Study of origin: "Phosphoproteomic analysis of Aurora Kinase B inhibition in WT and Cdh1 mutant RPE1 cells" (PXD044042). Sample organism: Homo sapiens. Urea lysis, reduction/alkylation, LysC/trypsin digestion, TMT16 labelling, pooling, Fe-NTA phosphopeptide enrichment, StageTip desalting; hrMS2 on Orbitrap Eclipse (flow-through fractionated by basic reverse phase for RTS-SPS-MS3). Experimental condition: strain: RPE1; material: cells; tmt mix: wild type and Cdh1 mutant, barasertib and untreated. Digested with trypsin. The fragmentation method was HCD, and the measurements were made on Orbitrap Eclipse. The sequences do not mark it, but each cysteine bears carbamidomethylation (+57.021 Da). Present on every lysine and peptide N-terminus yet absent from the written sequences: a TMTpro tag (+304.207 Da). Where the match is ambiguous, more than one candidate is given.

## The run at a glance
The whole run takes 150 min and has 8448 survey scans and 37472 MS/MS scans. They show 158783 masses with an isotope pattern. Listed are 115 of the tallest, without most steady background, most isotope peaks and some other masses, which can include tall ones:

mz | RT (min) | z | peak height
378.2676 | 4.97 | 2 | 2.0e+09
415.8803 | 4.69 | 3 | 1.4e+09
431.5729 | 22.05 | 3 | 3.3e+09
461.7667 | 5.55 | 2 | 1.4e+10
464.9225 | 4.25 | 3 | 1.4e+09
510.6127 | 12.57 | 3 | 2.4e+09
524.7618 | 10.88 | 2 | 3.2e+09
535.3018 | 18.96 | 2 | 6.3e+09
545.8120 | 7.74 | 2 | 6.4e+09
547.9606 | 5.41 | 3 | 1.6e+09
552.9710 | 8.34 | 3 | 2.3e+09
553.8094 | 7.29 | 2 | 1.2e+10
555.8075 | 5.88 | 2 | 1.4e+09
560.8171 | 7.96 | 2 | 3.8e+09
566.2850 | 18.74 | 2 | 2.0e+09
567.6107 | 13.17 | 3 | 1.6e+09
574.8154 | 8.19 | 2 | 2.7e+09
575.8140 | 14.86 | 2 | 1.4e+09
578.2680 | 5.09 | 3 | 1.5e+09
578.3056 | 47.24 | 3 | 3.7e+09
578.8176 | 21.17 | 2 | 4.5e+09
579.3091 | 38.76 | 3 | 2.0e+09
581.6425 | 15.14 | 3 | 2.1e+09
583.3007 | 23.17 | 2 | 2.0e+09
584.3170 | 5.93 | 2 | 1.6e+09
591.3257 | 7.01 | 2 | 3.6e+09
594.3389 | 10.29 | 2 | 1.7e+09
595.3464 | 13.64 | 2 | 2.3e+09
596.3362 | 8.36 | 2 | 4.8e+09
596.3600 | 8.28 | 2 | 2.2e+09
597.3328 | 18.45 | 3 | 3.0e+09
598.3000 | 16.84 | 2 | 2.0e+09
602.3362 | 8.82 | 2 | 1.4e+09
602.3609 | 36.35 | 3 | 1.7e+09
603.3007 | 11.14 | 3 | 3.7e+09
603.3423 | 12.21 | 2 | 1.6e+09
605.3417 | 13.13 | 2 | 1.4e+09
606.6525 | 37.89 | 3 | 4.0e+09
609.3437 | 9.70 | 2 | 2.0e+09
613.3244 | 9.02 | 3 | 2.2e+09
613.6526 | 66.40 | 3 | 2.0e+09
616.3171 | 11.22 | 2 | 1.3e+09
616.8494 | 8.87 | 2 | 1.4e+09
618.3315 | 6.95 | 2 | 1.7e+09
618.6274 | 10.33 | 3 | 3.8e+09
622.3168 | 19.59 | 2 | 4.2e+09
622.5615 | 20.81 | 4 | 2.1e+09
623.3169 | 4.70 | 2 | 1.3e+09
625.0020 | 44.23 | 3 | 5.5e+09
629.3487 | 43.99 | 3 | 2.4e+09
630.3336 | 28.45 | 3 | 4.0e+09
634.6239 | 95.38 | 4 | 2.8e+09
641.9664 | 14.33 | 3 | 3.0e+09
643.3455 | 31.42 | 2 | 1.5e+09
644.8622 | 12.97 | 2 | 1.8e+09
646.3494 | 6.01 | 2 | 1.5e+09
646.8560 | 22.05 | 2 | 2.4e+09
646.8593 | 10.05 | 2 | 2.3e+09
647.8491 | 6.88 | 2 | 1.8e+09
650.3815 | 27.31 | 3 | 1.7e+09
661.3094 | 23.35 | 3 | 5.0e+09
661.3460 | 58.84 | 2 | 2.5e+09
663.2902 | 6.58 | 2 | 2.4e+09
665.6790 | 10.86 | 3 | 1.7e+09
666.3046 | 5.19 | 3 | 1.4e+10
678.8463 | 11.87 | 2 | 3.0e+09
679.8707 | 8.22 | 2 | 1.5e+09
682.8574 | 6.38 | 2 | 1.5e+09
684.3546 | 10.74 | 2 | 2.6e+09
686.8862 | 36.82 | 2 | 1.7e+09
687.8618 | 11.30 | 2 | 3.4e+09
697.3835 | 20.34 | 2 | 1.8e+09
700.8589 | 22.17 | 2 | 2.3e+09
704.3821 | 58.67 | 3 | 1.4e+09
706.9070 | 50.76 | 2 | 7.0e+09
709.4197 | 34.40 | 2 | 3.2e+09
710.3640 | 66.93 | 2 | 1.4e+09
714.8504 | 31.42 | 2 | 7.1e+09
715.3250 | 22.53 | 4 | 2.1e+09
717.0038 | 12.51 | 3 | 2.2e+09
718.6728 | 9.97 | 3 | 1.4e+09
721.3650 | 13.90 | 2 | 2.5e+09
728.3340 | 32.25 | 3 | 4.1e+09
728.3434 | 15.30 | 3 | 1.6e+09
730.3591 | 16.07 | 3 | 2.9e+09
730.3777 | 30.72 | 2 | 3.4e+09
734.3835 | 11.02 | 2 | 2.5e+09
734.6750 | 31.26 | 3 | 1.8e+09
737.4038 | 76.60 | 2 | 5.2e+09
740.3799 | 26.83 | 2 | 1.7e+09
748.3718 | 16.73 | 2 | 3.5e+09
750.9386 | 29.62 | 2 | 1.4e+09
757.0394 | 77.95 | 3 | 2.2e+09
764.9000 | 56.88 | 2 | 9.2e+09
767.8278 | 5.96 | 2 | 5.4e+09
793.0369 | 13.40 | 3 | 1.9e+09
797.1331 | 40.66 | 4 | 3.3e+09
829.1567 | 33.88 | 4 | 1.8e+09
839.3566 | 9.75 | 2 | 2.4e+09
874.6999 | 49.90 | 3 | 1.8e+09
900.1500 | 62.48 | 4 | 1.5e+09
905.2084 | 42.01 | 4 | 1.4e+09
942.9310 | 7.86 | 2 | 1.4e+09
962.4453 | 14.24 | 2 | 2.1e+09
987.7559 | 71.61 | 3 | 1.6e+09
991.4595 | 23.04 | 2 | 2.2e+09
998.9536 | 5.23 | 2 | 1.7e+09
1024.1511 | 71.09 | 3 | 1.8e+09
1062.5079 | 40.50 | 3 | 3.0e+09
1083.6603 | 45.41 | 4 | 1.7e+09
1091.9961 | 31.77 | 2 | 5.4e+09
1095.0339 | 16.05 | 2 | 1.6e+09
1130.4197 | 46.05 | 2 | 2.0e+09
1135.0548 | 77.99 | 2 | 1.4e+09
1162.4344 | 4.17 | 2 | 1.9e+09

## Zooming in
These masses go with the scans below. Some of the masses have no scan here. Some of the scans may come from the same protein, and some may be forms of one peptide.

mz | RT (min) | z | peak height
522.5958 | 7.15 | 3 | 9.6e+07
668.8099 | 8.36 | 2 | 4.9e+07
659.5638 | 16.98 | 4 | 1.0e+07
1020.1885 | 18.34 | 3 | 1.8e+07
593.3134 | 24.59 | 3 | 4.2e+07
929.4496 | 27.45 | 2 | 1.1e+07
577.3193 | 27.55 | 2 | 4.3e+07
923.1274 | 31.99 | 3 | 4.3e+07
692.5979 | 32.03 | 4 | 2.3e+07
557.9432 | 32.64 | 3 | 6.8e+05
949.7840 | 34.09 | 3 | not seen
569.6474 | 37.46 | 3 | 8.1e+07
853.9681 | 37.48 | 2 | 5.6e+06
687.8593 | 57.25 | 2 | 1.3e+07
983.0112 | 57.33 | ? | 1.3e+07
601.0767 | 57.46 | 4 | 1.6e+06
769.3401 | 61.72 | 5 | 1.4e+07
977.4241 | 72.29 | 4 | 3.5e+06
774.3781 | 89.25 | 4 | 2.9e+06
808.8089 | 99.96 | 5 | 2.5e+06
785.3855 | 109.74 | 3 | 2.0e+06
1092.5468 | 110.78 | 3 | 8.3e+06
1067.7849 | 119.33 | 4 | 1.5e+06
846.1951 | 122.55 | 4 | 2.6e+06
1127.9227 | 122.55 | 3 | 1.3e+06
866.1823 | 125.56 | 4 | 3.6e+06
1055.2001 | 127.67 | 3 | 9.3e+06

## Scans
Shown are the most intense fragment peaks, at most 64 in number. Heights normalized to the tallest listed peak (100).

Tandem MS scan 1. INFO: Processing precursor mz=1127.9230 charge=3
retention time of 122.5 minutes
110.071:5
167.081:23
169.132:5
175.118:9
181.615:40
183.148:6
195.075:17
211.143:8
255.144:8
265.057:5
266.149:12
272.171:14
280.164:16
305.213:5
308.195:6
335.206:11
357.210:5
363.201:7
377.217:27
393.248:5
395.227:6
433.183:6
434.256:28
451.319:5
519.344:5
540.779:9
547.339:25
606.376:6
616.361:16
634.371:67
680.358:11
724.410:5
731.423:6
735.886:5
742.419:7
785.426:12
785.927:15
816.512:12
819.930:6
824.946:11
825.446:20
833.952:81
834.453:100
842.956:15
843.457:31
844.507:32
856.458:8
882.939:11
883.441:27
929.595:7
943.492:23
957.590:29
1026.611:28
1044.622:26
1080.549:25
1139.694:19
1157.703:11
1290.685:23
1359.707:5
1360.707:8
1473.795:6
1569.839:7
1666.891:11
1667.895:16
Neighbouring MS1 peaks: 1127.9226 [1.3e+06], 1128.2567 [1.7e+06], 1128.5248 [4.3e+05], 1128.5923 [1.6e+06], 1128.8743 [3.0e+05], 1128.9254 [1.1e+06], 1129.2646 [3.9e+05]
Suggested sequence: ELSPLISLPS[Phospho]PVPPLS[Phospho]PIHSNQQTLPR
Probability: 99%
Close rivals: none found
What each peak is:
175.118,y1
272.171,y2
742.419,y6
856.458,y7
943.492,y8
1080.549,y9
540.779,y9 2+
1290.685,y11
882.939,y15 2+
434.256,b1
547.339,b2
634.371,b3
731.423,b4
844.507,b5
957.590,b6
1044.622,b7
1157.703,b8
255.144,y2-NH3
724.410,y6-H2O
363.201,y6-NH3 2+
1359.707,y12-H3PO4
680.358,y12-H3PO4 2+
1569.839,y14-H3PO4
785.426,y14-H3PO4 2+
1666.891,y15-H3PO4
833.952,y15-H3PO4 2+
616.361,b3-H2O
1026.611,b7-H2O
1139.694,b8-H2O
519.344,a2
606.376,a3
816.512,a5
929.595,a6
183.148,int PL-CO
211.143,int PL
265.057,int PS[Phospho]
308.195,int PPL
110.071,immonium H
305.213,intact tag
785.927,y14-H3PO4 2+ M+1
834.453,y15-H3PO4 2+ M+1
1360.707,y12-H3PO4 M+1
1667.895,y15-H3PO4 M+1

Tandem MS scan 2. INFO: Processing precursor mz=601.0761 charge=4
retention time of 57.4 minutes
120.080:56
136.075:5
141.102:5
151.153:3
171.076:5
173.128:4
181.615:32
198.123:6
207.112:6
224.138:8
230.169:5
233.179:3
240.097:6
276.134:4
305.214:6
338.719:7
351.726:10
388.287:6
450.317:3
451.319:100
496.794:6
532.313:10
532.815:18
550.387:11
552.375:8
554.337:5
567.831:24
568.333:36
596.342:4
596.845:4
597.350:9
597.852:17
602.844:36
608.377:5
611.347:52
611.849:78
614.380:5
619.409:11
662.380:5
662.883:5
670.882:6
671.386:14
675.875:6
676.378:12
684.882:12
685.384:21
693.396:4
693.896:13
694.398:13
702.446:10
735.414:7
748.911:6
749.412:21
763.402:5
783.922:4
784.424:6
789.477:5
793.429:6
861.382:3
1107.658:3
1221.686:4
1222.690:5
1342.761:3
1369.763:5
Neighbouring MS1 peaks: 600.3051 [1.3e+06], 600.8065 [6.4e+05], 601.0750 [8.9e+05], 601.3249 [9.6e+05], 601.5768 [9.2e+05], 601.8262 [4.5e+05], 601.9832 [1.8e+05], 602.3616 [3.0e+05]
Suggested sequence: SRPFTVAASFQSTS[Phospho]VK
Probability: 70%
Close rivals: SRPFTVAASFQS[Phospho]TSVK (prob. 15%); SRPFTVAASFQST[Phospho]SVK (prob. 10%)
The fragments leave the site open.
What each peak is (best match):
451.319,y1
550.387,y2
496.794,b6 2+
532.313,b7 2+
567.831,b8 2+
1221.686,b9
611.347,b9 2+
684.882,b10 2+
748.911,b11 2+
619.409,y3-H3PO4
675.875,b10-H2O 2+
276.134,int FQ
120.080,immonium F
305.214,intact tag
611.849,b9 2+ M+1
1222.690,b9 M+1

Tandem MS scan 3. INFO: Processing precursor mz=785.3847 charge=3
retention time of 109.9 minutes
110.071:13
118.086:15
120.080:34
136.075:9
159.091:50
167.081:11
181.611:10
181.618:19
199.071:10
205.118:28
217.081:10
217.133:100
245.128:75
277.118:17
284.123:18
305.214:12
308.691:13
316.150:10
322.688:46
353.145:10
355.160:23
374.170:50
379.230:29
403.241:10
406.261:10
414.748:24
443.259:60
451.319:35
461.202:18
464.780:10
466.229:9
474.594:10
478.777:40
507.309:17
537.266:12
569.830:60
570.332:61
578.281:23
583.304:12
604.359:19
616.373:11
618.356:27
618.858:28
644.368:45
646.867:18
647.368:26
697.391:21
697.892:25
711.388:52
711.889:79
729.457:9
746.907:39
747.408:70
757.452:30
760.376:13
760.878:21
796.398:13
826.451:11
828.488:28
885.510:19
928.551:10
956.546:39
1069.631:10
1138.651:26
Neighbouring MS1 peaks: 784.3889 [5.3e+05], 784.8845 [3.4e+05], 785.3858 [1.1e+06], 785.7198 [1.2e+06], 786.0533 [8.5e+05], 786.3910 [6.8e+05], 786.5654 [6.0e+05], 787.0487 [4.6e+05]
Suggested sequence: TTHLAGALS[Phospho]PGEAWPFESV
Probability: 99%
Close rivals: none found
What each peak is:
118.086,y1
205.118,y2
578.281,y5
406.261,b1
507.309,b2
644.368,b3
322.688,b3 2+
757.452,b4
379.230,b4 2+
828.488,b5
414.748,b5 2+
885.510,b6
443.259,b6 2+
956.546,b7
478.777,b7 2+
1069.631,b8
760.376,b12 2+
316.150,y3-H2O
1138.651,b9-H3PO4
569.830,b9-H3PO4 2+
618.356,b10-H3PO4 2+
646.867,b11-H3PO4 2+
711.388,b12-H3PO4 2+
746.907,b13-H3PO4 2+
616.373,a3
729.457,a4
928.551,a7
199.071,int ES-H2O
217.081,int ES
217.133,int PF-CO
245.128,int PF
277.118,int FE
284.123,int PGE
355.160,int PGEA
374.170,int PFE
461.202,int PFES
110.071,immonium H
120.080,immonium F
159.091,immonium W
305.214,intact tag
570.332,b9-H3PO4 2+ M+1
618.858,b10-H3PO4 2+ M+1
647.368,b11-H3PO4 2+ M+1
711.889,b12-H3PO4 2+ M+1
747.408,b13-H3PO4 2+ M+1
760.878,b12 2+ M+1

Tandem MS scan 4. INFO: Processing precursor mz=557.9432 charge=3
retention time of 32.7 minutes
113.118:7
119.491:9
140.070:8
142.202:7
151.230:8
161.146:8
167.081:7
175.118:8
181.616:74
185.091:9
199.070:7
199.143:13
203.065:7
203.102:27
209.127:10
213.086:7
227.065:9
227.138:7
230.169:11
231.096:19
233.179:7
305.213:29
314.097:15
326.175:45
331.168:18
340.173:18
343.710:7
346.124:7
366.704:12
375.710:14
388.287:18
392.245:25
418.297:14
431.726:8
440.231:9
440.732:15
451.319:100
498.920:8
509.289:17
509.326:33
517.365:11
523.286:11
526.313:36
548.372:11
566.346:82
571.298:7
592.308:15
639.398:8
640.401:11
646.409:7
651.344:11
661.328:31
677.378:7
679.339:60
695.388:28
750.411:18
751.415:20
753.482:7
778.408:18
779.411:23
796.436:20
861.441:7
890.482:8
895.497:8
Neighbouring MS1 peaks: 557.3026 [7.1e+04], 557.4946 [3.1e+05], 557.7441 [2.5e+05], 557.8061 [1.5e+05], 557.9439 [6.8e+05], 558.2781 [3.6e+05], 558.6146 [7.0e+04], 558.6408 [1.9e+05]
Suggested sequence: SMS[Phospho]SVTEDK
Probability: 80%
Close rivals: SMSS[Phospho]VTEDK (prob. 20%)
The fragments leave the site open.
What each peak is (best match):
451.319,y1
566.346,y2
695.388,y3
796.436,y4
895.497,y5
392.245,b1
523.286,b2
677.378,y3-H2O
779.411,y4-NH3
592.308,b3-H3PO4
679.339,b4-H3PO4
778.408,b5-H3PO4
346.124,int TED
305.213,intact tag

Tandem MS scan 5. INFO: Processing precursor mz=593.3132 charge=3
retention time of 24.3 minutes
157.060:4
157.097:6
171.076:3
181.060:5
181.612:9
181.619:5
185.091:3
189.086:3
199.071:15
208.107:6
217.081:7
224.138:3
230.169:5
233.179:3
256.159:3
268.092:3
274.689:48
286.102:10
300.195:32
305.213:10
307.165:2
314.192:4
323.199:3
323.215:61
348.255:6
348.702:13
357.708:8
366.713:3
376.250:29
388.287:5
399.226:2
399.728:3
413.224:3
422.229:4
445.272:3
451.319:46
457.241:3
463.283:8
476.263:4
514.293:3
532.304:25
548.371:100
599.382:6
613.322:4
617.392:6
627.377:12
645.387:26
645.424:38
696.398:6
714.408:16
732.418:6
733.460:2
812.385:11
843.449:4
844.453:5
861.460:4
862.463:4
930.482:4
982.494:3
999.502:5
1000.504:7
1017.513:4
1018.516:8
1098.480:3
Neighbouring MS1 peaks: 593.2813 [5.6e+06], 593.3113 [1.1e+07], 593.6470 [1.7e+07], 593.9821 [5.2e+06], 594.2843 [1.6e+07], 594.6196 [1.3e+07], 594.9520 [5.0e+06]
Suggested sequence: ASS[Phospho]LSESSPPK
Probability: 95%
Close rivals: none found
What each peak is:
451.319,y1
548.371,y2
274.689,y2 2+
645.424,y3
323.215,y3 2+
376.250,b1
463.283,b2
445.272,b2-H2O
532.304,b3-H3PO4
645.387,b4-H3PO4
732.418,b5-H3PO4
812.385,b5-H2O
861.460,b6-H3PO4
348.255,a1
157.097,int SP-CO
185.091,int SP
189.086,int SE-CO
199.071,int SE-H2O
217.081,int SE
305.213,intact tag

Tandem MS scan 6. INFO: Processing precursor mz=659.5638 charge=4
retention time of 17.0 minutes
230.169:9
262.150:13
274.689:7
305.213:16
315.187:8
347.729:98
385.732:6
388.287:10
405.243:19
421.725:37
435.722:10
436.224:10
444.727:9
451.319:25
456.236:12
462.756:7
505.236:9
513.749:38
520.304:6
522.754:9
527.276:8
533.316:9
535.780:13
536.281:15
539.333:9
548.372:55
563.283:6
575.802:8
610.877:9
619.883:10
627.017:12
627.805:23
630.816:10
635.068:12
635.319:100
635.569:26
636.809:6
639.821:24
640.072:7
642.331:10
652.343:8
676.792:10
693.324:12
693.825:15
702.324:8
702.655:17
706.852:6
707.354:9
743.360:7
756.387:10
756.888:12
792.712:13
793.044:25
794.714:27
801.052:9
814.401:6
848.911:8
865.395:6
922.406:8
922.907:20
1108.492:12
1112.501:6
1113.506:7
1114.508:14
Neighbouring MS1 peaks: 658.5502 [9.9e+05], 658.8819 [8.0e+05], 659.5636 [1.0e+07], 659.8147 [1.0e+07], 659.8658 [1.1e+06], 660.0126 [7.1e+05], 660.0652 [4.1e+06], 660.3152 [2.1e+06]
Suggested sequence: HREDS[Phospho]DVEMVEDDSRK
Probability: 99%
Close rivals: none found
What each peak is:
451.319,y1
347.729,y3 2+
405.243,y4 2+
462.756,y5 2+
527.276,y6 2+
642.331,y8 2+
706.852,y9 2+
756.387,y10 2+
421.725,b4 2+
676.792,b8 2+
456.236,b5-H3PO4 2+
513.749,b6-H3PO4 2+
563.283,b7-H3PO4 2+
627.805,b8-H3PO4 2+
693.324,b9-H3PO4 2+
922.406,b13-H3PO4 2+
635.068,p-H3PO4 4+
305.213,intact tag
693.825,b9-H3PO4 2+ M+1
707.354,y9 2+ M+1
756.888,y10 2+ M+1

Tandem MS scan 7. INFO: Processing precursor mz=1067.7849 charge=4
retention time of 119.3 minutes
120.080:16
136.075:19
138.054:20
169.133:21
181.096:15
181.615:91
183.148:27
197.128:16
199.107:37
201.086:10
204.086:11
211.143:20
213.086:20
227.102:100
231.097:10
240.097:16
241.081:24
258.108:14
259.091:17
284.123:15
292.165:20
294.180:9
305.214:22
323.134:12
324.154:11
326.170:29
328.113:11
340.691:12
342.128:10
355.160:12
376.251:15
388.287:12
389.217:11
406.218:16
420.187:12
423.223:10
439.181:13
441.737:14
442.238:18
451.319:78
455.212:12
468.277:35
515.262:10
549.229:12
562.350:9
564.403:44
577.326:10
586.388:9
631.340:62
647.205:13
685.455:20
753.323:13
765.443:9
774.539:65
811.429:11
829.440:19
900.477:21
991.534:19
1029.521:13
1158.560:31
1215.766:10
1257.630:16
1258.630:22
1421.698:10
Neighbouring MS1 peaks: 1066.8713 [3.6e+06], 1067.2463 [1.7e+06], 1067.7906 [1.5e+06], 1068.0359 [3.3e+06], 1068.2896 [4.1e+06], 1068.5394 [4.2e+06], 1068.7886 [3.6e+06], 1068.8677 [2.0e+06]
Suggested sequence: not identified

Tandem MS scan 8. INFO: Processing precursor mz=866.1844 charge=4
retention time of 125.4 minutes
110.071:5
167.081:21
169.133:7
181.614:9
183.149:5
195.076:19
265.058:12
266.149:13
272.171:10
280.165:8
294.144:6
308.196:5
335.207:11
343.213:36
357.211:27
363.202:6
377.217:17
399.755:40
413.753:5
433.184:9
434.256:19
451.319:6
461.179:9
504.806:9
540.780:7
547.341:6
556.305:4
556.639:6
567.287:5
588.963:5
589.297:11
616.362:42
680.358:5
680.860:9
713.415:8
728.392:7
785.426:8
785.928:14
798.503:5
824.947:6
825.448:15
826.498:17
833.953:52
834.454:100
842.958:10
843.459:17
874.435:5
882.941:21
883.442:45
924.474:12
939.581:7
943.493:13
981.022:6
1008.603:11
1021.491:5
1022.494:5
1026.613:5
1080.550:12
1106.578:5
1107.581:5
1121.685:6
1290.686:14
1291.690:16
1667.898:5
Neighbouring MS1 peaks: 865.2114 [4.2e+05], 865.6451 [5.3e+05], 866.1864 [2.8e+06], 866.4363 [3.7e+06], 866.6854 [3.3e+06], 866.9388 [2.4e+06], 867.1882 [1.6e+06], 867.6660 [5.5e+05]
Compared with scan 1, this peptide measures about 79.96 Da heavier. Recurring here: that scan's b1, b2, y2, y8, y9, y9 2+, y11 and y15 2+. Shifted by that mass: that scan's b5 to 924.474.
Suggested sequence: ELS[Phospho]PLISLPS[Phospho]PVPPLS[Phospho]PIHSNQQTLPR
Probability: 95%
Close rivals: none found
What each peak is:
272.171,y2
943.493,y8
1080.550,y9
540.780,y9 2+
1290.686,y11
882.941,y15 2+
588.963,y15 3+
434.256,b1
547.341,b2
924.474,b5
363.202,y6-NH3 2+
680.358,y12-H3PO4 2+
785.426,y14-H3PO4 2+
833.953,y15-H3PO4 2+
874.435,y15-NH3 2+
616.362,b3-H3PO4
713.415,b4-H3PO4
826.498,b5-H3PO4
939.581,b6-H3PO4
1026.613,b7-H3PO4
1106.578,b7-H2O
308.196,int PPL
461.179,int PS[Phospho]PV
110.071,immonium H
680.860,y12-H3PO4 2+ M+1
785.928,y14-H3PO4 2+ M+1
834.454,y15-H3PO4 2+ M+1
1107.581,b7-H2O M+1
1291.690,y11 M+1

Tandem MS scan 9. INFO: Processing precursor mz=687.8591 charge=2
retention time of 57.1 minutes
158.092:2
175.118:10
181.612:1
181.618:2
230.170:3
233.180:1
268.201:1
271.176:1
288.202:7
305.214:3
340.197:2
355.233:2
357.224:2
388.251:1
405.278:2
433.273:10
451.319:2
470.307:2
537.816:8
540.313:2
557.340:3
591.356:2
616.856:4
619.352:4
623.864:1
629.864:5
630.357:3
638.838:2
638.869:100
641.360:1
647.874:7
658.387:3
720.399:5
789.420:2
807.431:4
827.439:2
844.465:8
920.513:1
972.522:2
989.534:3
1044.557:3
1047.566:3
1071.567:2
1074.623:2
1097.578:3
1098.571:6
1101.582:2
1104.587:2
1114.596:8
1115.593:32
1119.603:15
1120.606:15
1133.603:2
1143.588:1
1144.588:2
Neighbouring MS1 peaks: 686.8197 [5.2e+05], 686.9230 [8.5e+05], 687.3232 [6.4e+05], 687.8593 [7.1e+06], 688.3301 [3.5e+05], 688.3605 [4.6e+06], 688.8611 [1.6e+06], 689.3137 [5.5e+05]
Suggested sequence: QWTSLS[Phospho]LR
Probability: 99%
Close rivals: none found
What each peak is:
175.118,y1
288.202,y2
433.273,b1
619.352,b2
720.399,b3
807.431,b4
920.513,b5
158.092,y1-NH3
271.176,y2-NH3
357.224,y3-H3PO4
470.307,y4-H3PO4
557.340,y5-H3PO4
658.387,y6-H3PO4
844.465,y7-H3PO4
789.420,b4-H2O
989.534,b6-H3PO4
405.278,a1
591.356,a2
638.869,p-H3PO4 2+
305.214,intact tag

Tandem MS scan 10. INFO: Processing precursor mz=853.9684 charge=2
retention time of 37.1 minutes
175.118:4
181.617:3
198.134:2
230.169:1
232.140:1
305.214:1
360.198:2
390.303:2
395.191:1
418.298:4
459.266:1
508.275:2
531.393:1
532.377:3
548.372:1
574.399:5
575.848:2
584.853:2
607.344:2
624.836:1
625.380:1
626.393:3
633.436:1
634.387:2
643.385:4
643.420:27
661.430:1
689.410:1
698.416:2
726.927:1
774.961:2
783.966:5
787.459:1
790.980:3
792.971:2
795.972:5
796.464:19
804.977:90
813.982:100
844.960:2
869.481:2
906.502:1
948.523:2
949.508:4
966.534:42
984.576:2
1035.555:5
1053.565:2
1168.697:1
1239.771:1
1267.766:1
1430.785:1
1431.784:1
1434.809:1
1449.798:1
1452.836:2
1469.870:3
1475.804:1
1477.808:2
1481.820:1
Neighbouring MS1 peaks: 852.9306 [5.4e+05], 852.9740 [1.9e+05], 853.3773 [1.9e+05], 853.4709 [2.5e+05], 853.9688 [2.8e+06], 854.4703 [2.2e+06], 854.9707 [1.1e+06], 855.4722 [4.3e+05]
Suggested sequence: LRS[Phospho]PPEALVQGR
Probability: 99%
Close rivals: none found
What each peak is:
175.118,y1
232.140,y2
360.198,y3
459.266,y4
643.385,y6
869.481,y8
966.534,y9
418.298,b1
574.399,b2
624.836,b8 2+
948.523,y9-H2O
949.508,y9-NH3
1035.555,y10-H3PO4
643.420,b3-H3PO4
575.848,b8-H3PO4 2+
625.380,b9-H3PO4 2+
689.410,b10-H3PO4 2+
390.303,a1
804.977,p-H3PO4 2+
844.960,p-H2O 2+
395.191,int PPEA
508.275,int PPEAL
607.344,int PPEALV
305.214,intact tag

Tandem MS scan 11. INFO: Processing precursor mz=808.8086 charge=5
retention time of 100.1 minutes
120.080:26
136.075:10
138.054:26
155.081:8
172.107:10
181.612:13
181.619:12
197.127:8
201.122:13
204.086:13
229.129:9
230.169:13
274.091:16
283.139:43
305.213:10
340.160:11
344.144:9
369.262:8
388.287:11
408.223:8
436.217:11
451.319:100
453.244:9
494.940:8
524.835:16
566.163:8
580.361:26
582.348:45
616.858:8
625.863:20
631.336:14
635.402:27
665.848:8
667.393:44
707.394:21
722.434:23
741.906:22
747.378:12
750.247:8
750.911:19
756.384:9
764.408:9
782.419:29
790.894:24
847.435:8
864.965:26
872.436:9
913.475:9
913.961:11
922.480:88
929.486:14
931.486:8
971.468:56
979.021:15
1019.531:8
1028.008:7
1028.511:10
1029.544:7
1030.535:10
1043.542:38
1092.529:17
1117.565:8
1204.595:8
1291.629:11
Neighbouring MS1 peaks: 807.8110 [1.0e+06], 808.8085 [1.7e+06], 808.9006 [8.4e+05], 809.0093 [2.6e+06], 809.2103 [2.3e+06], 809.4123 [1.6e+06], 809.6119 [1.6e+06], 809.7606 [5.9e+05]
Suggested sequence: KISEN[Deamidated]S[Phospho]YSLDDLEIGPGQLSSSTFDSEK
Probability: 90%
Close rivals: none found
What each peak is:
451.319,y1
580.361,y2
667.393,y3
782.419,y4
929.486,y5
1030.535,y6
1117.565,y7
1204.595,y8
1291.629,y9
872.436,y14 2+
369.262,b1 2+
756.384,b7 2+
913.961,b10 2+
971.468,b11 2+
1028.008,b12 2+
1092.529,b13 2+
764.408,y4-H2O
524.835,b4-H2O 2+
582.348,b5-H2O 2+
625.863,b6-H3PO4 2+
665.848,b6-H2O 2+
707.394,b7-H3PO4 2+
747.378,b7-H2O 2+
750.911,b8-H3PO4 2+
790.894,b8-H2O 2+
847.435,b9-H2O 2+
864.965,b10-H3PO4 2+
922.480,b11-H3PO4 2+
979.021,b12-H3PO4 2+
1043.542,b13-H3PO4 2+
155.081,int GP
201.122,int IS
283.139,int PGQ
340.160,int GPGQ
344.144,int LDD
120.080,immonium F
136.075,immonium Y
305.213,intact tag
1028.511,b12 2+ M+1

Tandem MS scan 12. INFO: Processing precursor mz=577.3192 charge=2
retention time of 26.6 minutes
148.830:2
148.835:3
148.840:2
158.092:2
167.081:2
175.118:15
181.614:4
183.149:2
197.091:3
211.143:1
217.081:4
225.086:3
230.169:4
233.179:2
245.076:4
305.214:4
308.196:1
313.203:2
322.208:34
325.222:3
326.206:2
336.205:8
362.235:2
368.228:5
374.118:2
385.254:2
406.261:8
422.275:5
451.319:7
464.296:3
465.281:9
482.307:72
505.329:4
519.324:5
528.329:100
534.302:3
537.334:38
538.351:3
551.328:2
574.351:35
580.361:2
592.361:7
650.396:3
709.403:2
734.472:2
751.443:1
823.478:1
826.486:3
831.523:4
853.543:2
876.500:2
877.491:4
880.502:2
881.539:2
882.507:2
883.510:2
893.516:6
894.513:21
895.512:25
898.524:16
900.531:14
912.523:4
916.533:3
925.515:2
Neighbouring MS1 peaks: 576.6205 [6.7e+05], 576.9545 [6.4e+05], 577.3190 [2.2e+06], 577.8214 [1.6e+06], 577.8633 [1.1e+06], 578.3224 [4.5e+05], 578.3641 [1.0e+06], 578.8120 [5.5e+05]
Suggested sequence: TVS[Phospho]PPIR
Probability: 98%
Close rivals: none found
What each peak is:
175.118,y1
385.254,y3
482.307,y4
406.261,b1
505.329,b2
158.092,y1-NH3
368.228,y3-NH3
464.296,y4-H2O
465.281,y4-NH3
551.328,y5-H3PO4
650.396,y6-H3PO4
574.351,b3-H3PO4
881.539,b6-H3PO4
528.329,p-H3PO4 2+
183.149,int PI-CO
211.143,int PI
308.196,int PPI
305.214,intact tag

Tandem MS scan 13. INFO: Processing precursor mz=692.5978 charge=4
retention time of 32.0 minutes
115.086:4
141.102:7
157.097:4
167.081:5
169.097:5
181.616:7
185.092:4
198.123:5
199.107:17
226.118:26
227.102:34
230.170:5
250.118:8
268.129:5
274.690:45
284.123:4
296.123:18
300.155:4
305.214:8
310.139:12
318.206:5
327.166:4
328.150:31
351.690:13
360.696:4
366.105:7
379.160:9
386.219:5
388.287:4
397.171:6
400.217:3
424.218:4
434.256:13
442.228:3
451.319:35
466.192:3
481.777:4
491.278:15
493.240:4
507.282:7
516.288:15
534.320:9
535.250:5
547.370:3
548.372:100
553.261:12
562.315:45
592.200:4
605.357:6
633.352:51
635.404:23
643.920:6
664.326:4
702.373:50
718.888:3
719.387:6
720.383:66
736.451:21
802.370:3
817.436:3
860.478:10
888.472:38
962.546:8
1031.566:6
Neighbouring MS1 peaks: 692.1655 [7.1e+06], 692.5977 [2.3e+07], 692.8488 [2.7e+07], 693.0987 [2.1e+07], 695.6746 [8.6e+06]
Suggested sequence: EGAASPAPETPQPTS[Phospho]PETSPK
Probability: 98%
Close rivals: none found
What each peak is:
451.319,y1
548.372,y2
274.690,y2 2+
635.404,y3
318.206,y3 2+
736.451,y4
962.546,y6
481.777,y6 2+
664.326,y9 2+
434.256,b1
491.278,b2
562.315,b3
633.352,b4
720.383,b5
817.436,b6
888.472,b7
1031.566,y7-H3PO4
516.288,y7-H3PO4 2+
702.373,b5-H2O
534.320,a3
605.357,a4
860.478,a7
141.102,int PA-CO
157.097,int SP-CO
167.081,int SP-H2O
169.097,int PA
185.092,int SP
198.123,int PQ-CO
199.107,int TP
226.118,int PQ
227.102,int PE
310.139,int PET-H2O
327.166,int TPQ
328.150,int PET
366.105,int PTS[Phospho]
424.218,int TPQP
553.261,int PETPQ
592.200,int PTS[Phospho]PE
305.214,intact tag

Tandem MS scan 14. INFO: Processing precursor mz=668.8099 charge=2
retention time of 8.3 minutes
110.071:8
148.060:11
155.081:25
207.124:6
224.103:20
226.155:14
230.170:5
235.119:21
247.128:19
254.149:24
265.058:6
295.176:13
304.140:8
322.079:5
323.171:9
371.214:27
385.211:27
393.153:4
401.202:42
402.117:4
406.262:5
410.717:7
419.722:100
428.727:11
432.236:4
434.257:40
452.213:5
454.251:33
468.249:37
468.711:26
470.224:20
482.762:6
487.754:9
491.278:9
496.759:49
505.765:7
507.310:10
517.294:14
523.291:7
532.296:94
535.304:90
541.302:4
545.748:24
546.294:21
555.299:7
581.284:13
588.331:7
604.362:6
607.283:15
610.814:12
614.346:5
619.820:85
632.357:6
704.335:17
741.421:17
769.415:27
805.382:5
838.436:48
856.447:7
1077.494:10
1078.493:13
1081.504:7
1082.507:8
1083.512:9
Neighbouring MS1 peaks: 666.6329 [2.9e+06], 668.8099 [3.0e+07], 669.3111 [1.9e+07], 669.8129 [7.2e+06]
Suggested sequence: ETPHS[Phospho]PGVE
Probability: 99%
Close rivals: none found
What each peak is:
148.060,y1
247.128,y2
401.202,y4
434.257,b1
535.304,b2
632.357,b3
769.415,b4
385.211,b4 2+
468.711,b5 2+
545.748,b7 2+
470.224,y5-H3PO4
607.283,y6-H3PO4
704.335,y7-H3PO4
805.382,y8-H3PO4
517.294,b2-H2O
614.346,b3-H2O
838.436,b5-H3PO4
419.722,b5-H3PO4 2+
468.249,b6-H3PO4 2+
496.759,b7-H3PO4 2+
546.294,b8-H3PO4 2+
406.262,a1
507.310,a2
604.362,a3
741.421,a4
619.820,p-H3PO4 2+
155.081,int PG
207.124,int PH-CO
235.119,int PH
254.149,int PGV
265.058,int S[Phospho]P
322.079,int S[Phospho]PG
402.117,int PHS[Phospho]
110.071,immonium H

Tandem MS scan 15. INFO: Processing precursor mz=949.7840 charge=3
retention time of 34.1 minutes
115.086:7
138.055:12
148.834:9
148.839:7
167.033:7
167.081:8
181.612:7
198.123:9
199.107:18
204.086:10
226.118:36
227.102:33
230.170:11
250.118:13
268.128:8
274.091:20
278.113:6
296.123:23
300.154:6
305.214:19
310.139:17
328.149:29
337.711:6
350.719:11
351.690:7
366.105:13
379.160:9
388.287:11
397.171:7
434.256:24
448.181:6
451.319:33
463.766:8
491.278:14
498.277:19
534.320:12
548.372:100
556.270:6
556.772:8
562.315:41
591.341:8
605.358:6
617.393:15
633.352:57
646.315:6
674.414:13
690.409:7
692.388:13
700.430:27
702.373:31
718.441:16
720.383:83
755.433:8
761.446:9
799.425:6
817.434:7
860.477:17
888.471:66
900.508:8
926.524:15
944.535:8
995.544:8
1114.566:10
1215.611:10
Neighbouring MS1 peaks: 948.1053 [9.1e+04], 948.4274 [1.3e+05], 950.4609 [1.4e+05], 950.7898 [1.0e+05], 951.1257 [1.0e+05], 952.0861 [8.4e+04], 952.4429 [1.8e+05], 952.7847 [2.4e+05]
Against scan 13, this peptide measures about 79.97 Da heavier. The peaks in common include that scan's b2, b3, b4, b5, b6, b7, y1 and y2.
Suggested sequence: EGAASPAPETPQPTS[Phospho]PETS[Phospho]PK
Probability: 90%
Close rivals: none found
What each peak is:
451.319,y1
548.372,y2
434.256,b1
491.278,b2
562.315,b3
633.352,b4
720.383,b5
817.434,b6
888.471,b7
1114.566,b9
1215.611,b10
617.393,y3-H3PO4
718.441,y4-H3PO4
944.535,y6-H3PO4
556.270,y7-H3PO4 2+
702.373,b5-H2O
799.425,b6-H2O
534.320,a3
605.358,a4
692.388,a5
860.477,a7
198.123,int PQ-CO
199.107,int TP
226.118,int PQ
227.102,int PE
310.139,int PET-H2O
328.149,int PET
366.105,int PTS[Phospho]
305.214,intact tag
556.772,y7-H3PO4 2+ M+1

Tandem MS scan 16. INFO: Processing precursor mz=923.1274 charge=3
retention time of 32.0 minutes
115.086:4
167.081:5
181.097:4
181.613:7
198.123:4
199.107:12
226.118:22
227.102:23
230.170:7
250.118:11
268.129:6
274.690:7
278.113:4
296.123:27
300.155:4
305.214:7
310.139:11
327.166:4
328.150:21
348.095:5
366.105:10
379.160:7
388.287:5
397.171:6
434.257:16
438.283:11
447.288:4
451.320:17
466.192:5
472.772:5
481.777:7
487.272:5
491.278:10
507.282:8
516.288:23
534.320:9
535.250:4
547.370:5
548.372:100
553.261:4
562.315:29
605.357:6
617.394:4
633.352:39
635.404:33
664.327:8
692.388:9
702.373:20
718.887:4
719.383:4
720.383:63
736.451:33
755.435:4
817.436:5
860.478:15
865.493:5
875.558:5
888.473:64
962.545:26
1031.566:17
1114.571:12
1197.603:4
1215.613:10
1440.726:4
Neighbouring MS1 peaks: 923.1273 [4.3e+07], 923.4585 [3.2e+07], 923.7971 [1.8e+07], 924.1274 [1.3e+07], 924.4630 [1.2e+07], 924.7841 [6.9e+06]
Same neutral mass as scan 13, at another charge and at about the same time. The peaks in common include that scan's y1, y2, y2 2+, y3, y4, y6, y6 2+ and y9 2+.
Suggested sequence: EGAASPAPETPQPTS[Phospho]PETSPK
Probability: 98%
Close rivals: none found
What each peak is:
451.320,y1
548.372,y2
274.690,y2 2+
635.404,y3
736.451,y4
865.493,y5
962.545,y6
481.777,y6 2+
664.327,y9 2+
434.257,b1
491.278,b2
562.315,b3
633.352,b4
720.383,b5
817.436,b6
888.473,b7
1114.571,b9
1215.613,b10
1440.726,b12
617.394,y3-H2O
472.772,y6-H2O 2+
1031.566,y7-H3PO4
516.288,y7-H3PO4 2+
702.373,b5-H2O
1197.603,b10-H2O
534.320,a3
605.357,a4
692.388,a5
860.478,a7
181.097,int TP-H2O
198.123,int PQ-CO
199.107,int TP
226.118,int PQ
227.102,int PE
310.139,int PET-H2O
327.166,int TPQ
328.150,int PET
348.095,int PTS[Phospho]-H2O
366.105,int PTS[Phospho]
553.261,int PETPQ
305.214,intact tag

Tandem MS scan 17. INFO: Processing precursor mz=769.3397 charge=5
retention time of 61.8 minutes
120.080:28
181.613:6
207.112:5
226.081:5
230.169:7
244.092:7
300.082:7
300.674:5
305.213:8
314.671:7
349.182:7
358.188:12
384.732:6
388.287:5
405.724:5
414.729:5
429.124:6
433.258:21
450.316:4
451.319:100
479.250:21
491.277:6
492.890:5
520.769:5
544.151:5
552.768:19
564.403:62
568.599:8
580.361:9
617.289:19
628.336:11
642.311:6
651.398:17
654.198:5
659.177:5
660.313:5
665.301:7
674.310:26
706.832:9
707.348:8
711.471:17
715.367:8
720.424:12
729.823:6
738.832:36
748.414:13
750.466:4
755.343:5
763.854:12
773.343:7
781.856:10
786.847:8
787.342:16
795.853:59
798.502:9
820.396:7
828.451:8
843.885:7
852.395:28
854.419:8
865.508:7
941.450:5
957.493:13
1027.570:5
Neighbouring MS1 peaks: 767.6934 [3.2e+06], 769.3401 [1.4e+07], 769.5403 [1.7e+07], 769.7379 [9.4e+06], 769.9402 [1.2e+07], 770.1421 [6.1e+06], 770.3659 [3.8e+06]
Suggested sequence: EGHSLEM[Oxidation]ENENLVEN[Deamidated]GADS[Phospho]DEDDNSFLK
Probability: 90%
Close rivals: none found
What each peak is:
451.319,y1
564.403,y2
711.471,y3
798.502,y4
1027.570,y6
491.277,b2
628.336,b3
314.671,b3 2+
715.367,b4
358.188,b4 2+
828.451,b5
414.729,b5 2+
957.493,b6
479.250,b6 2+
552.768,b7 2+
617.289,b8 2+
674.310,b9 2+
738.832,b10 2+
795.853,b11 2+
852.395,b12 2+
349.182,b4-H2O 2+
405.724,b5-H2O 2+
665.301,b9-H2O 2+
729.823,b10-H2O 2+
786.847,b11-H2O 2+
787.342,b11-NH3 2+
843.885,b12-NH3 2+
226.081,int EN-H2O
244.092,int EN
120.080,immonium F
305.213,intact tag

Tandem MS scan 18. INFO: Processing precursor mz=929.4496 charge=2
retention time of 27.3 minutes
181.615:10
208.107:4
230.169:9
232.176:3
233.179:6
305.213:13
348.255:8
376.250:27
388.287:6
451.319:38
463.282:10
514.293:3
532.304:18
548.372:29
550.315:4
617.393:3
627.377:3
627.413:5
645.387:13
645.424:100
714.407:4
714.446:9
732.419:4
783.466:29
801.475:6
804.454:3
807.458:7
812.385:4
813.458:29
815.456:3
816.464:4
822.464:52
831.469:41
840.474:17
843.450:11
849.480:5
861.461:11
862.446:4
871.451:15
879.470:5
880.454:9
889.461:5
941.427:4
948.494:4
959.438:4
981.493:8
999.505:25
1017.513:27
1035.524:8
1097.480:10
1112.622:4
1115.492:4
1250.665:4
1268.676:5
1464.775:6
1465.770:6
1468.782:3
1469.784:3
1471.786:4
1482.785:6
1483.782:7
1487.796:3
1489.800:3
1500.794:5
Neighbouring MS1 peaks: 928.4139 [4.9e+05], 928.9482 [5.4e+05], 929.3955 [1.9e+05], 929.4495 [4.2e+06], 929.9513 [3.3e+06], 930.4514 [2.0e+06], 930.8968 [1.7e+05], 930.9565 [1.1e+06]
Compared with scan 5, the neutral mass is about 79.97 Da heavier. Shared peaks include that scan's b1, b2, y1, y2 and y3.
Suggested sequence: ASS[Phospho]LSESS[Phospho]PPK
Probability: 70%
Close rivals: ASSLS[Phospho]ESS[Phospho]PPK (prob. 25%)
The fragments leave the site open.
What each peak is (best match):
451.319,y1
548.372,y2
645.424,y3
376.250,b1
463.282,b2
959.438,b6
627.413,y3-H2O
714.446,y4-H3PO4
801.475,y5-H3PO4
532.304,b3-H3PO4
645.387,b4-H3PO4
732.419,b5-H3PO4
812.385,b5-H2O
861.461,b6-H3PO4
941.427,b6-H2O
948.494,b7-H3PO4
1115.492,b8-H3PO4
348.255,a1
880.454,p-H3PO4 2+
305.213,intact tag

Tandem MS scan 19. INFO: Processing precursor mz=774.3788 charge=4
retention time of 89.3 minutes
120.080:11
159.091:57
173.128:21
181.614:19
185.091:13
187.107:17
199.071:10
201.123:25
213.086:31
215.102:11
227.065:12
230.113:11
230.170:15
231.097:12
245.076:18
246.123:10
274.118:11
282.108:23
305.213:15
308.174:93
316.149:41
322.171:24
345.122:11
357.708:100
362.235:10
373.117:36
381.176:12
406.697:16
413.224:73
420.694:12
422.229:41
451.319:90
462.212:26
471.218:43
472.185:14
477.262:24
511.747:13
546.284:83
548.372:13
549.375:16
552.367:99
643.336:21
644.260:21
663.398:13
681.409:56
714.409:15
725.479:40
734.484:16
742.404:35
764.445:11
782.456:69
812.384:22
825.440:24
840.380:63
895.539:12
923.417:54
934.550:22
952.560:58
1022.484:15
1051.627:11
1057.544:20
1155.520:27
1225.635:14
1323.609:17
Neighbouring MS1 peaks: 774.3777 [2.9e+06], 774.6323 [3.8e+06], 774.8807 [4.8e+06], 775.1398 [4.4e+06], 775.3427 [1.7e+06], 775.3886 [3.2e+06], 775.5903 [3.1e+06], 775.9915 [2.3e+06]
Suggested sequence: GDS[Phospho]PVTVDVSWGSPDCVGLTETK
Probability: 99%
Close rivals: none found
What each peak is:
451.319,y1
552.367,y2
681.409,y3
782.456,y4
895.539,y5
952.560,y6
1051.627,y7
362.235,b1
477.262,b2
644.260,b3
840.380,b5
1155.520,b8
663.398,y3-H2O
764.445,y4-H2O
934.550,y6-H2O
546.284,b3-H3PO4
643.336,b4-H3PO4
742.404,b5-H3PO4
923.417,b6-H2O
1022.484,b7-H2O
1057.544,b8-H3PO4
1323.609,b10-H2O
812.384,a5
173.128,int VT-CO
185.091,int SP
187.107,int VS
201.123,int VT
213.086,int PD
215.102,int VD
231.097,int TE
246.123,int SW-CO
274.118,int SW
316.149,int TVD
373.117,int PDC
472.185,int PDCV
159.091,immonium W
305.213,intact tag

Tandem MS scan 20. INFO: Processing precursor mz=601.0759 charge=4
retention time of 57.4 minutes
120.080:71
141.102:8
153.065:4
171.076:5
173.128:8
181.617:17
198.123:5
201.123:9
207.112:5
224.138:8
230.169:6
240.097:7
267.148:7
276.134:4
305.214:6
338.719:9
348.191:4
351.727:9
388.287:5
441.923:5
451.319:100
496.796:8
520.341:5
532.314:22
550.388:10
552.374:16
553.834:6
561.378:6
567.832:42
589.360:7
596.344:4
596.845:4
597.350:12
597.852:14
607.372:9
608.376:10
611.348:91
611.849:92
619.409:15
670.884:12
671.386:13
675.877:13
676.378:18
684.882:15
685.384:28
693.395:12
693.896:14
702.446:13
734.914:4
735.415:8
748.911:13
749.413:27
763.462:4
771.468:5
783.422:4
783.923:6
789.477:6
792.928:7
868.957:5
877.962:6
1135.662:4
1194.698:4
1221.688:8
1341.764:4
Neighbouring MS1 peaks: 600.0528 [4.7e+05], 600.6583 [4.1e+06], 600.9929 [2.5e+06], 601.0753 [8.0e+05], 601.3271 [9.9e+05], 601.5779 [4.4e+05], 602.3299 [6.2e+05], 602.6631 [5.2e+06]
Suggested sequence: SRPFTVAASFQSTS[Phospho]VK
Probability: 70%
Close rivals: SRPFTVAASFQS[Phospho]TSVK (prob. 25%)
The fragments leave the site open.
What each peak is (best match):
451.319,y1
550.388,y2
496.796,b6 2+
532.314,b7 2+
567.832,b8 2+
1221.688,b9
611.348,b9 2+
684.882,b10 2+
748.911,b11 2+
619.409,y3-H3PO4
675.877,b10-H2O 2+
783.422,b12-H2O 2+
173.128,int TV-CO
201.123,int TV
276.134,int FQ
348.191,int FTV
120.080,immonium F
305.214,intact tag
611.849,b9 2+ M+1
676.378,b10-H2O 2+ M+1
783.923,b12-H2O 2+ M+1

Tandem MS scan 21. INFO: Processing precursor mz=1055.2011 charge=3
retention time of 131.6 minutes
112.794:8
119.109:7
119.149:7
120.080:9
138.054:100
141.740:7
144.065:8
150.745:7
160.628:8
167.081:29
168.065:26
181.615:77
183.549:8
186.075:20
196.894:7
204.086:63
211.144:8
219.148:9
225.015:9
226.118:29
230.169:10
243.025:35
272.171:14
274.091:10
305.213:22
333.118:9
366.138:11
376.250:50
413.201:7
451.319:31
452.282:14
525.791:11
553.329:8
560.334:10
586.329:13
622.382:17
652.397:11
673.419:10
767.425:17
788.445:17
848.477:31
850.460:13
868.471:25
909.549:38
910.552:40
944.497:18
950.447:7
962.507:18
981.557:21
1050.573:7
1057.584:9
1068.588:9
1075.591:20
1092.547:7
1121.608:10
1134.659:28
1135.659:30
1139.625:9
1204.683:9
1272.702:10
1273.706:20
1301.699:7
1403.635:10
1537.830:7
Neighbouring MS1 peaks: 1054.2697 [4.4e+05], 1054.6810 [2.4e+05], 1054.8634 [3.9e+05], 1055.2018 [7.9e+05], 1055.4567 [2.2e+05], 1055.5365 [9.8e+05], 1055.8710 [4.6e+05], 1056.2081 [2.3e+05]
Suggested sequence: none found

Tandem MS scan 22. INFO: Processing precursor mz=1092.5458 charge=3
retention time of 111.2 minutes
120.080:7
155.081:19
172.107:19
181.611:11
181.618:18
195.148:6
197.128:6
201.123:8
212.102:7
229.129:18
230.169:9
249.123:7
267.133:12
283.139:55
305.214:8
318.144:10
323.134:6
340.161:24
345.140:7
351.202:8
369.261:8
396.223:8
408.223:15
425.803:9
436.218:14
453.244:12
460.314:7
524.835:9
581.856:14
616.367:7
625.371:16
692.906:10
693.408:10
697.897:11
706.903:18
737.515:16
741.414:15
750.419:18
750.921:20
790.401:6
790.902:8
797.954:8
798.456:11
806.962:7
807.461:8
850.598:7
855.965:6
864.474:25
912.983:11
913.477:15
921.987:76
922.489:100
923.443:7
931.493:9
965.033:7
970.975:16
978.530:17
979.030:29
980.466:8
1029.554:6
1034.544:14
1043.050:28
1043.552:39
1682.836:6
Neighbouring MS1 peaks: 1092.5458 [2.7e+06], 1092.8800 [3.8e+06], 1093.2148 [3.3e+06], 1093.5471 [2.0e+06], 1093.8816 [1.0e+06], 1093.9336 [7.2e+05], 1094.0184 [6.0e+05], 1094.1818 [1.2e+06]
Suggested sequence: KIS[Phospho]ENSYSLDDLEIGPGQLSSSTF
Probability: 99%
Close rivals: none found
What each peak is:
267.133,y2
923.443,y9
980.466,y10
737.515,b1
369.261,b1 2+
850.598,b2
425.803,b2 2+
970.975,b11 2+
249.123,y2-H2O
460.314,b3-H3PO4 2+
524.835,b4-H3PO4 2+
581.856,b5-H3PO4 2+
625.371,b6-H3PO4 2+
706.903,b7-H3PO4 2+
750.419,b8-H3PO4 2+
790.401,b8-H2O 2+
790.902,b8-NH3 2+
806.962,b9-H3PO4 2+
864.474,b10-H3PO4 2+
921.987,b11-H3PO4 2+
978.530,b12-H3PO4 2+
1043.050,b13-H3PO4 2+
212.102,int GPG
283.139,int PGQ
340.161,int GPGQ
396.223,int PGQL
120.080,immonium F
305.214,intact tag
750.921,b8-H3PO4 2+ M+1
807.461,b9-H3PO4 2+ M+1
922.489,b11-H3PO4 2+ M+1
979.030,b12-H3PO4 2+ M+1
1043.552,b13-H3PO4 2+ M+1

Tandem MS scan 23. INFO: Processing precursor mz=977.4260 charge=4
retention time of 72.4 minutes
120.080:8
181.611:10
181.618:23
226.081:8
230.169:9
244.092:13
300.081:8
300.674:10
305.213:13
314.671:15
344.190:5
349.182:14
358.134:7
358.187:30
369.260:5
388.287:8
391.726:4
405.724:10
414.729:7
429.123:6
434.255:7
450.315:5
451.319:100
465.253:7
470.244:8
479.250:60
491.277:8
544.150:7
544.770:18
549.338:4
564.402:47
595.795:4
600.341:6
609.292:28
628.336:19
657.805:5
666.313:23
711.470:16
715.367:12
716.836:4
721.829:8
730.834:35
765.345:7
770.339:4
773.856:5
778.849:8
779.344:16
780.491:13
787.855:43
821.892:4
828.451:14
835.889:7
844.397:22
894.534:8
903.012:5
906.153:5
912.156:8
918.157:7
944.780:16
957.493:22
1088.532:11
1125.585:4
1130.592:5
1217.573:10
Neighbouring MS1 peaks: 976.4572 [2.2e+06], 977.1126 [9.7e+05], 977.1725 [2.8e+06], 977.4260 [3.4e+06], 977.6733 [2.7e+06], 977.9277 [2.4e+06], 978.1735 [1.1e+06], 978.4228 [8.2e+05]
Suggested sequence: EGHSLEMENENLVENGADS[Phospho]DEDDNS[Phospho]FLK via the M+1 peak
Probability: 85%
Close rivals: EGHSLEMENENLVEN[Deamidated]GADS[Phospho]DEDDNS[Phospho]FLK (prob. 10%)
Either deamidation, or the instrument picked a heavier isotope.
What each peak is (best match):
451.319,y1
564.402,y2
711.470,y3
434.255,b1
491.277,b2
628.336,b3
314.671,b3 2+
715.367,b4
358.187,b4 2+
828.451,b5
414.729,b5 2+
957.493,b6
479.250,b6 2+
1088.532,b7
544.770,b7 2+
1217.573,b8
609.292,b8 2+
666.313,b9 2+
730.834,b10 2+
787.855,b11 2+
844.397,b12 2+
780.491,y4-H3PO4
894.534,y5-H3PO4
349.182,b4-H2O 2+
405.724,b5-H2O 2+
470.244,b6-H2O 2+
657.805,b9-NH3 2+
721.829,b10-H2O 2+
778.849,b11-H2O 2+
779.344,b11-NH3 2+
835.889,b12-NH3 2+
600.341,a3
226.081,int EN-H2O
244.092,int EN
358.134,int NEN
120.080,immonium F
305.213,intact tag

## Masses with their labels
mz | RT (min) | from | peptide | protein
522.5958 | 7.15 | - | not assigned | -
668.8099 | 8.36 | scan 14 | ETPHS[Phospho]PGVE | LIMA1
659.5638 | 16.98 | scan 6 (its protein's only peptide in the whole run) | HREDS[Phospho]DVEMVEDDSRK | MLH1 (or a close relative) (rests on one peptide)
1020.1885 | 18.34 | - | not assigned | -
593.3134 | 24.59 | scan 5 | ASS[Phospho]LSESSPPK | LIMA1
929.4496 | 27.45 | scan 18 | ASS[Phospho]LSESS[Phospho]PPK (site uncertain) | LIMA1
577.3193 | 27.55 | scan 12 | TVS[Phospho]PPIR | LIMA1
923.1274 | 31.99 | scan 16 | EGAASPAPETPQPTS[Phospho]PETSPK | CCDC9
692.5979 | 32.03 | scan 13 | EGAASPAPETPQPTS[Phospho]PETSPK | CCDC9
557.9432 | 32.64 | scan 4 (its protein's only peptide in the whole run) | SMS[Phospho]SVTEDK (site uncertain) | KRIT1 (rests on one peptide)
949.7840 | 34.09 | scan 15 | EGAASPAPETPQPTS[Phospho]PETS[Phospho]PK | CCDC9
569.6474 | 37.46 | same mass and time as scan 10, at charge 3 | LRS[Phospho]PPEALVQGR | LIMA1
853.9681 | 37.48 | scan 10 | LRS[Phospho]PPEALVQGR | LIMA1
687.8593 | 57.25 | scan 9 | QWTSLS[Phospho]LR | LIMA1
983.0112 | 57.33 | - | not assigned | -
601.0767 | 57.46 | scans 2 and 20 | SRPFTVAASFQSTS[Phospho]VK (site uncertain) | LIMA1
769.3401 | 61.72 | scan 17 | EGHSLEM[Oxidation]ENENLVEN[Deamidated]GADS[Phospho]DEDDNSFLK | LIMA1
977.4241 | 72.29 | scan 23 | EGHSLEMENENLVENGADS[Phospho]DEDDNS[Phospho]FLK via the M+1 peak | LIMA1
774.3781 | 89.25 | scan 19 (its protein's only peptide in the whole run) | GDS[Phospho]PVTVDVSWGSPDCVGLTETK | STIM2 (rests on one peptide)
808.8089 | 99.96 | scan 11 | KISEN[Deamidated]S[Phospho]YSLDDLEIGPGQLSSSTFDSEK | LIMA1
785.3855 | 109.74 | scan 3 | TTHLAGALS[Phospho]PGEAWPFESV | CCDC9
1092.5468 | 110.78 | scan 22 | KIS[Phospho]ENSYSLDDLEIGPGQLSSSTF | LIMA1
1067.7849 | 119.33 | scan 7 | not assigned | -
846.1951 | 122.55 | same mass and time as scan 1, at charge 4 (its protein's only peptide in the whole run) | ELSPLISLPS[Phospho]PVPPLS[Phospho]PIHSNQQTLPR | AFF1 (rests on one peptide)
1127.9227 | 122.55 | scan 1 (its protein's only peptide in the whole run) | ELSPLISLPS[Phospho]PVPPLS[Phospho]PIHSNQQTLPR | AFF1 (rests on one peptide)
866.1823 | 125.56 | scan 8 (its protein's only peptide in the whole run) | ELS[Phospho]PLISLPS[Phospho]PVPPLS[Phospho]PIHSNQQTLPR | AFF1 (rests on one peptide)
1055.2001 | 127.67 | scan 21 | not assigned | -

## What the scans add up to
- Scans 2, 5, 9, 10, 11, 12, 14, 17, 18, 20, 22 and 23: 9 peptides of LIM domain and actin-binding protein 1 (LIMA1, Q9UHB6). These scans cover residues 10-17, 130-141, 223-250, 367-377, 486-494, 588-603, 607-613 and 668-695 of its 759 residues.
- Scans 3, 13, 15 and 16: 2 peptides of Coiled-coil domain-containing protein 9 (CCDC9, Q9Y3X0). These scans cover residues 372-392 and 513-531 of its 531 residues.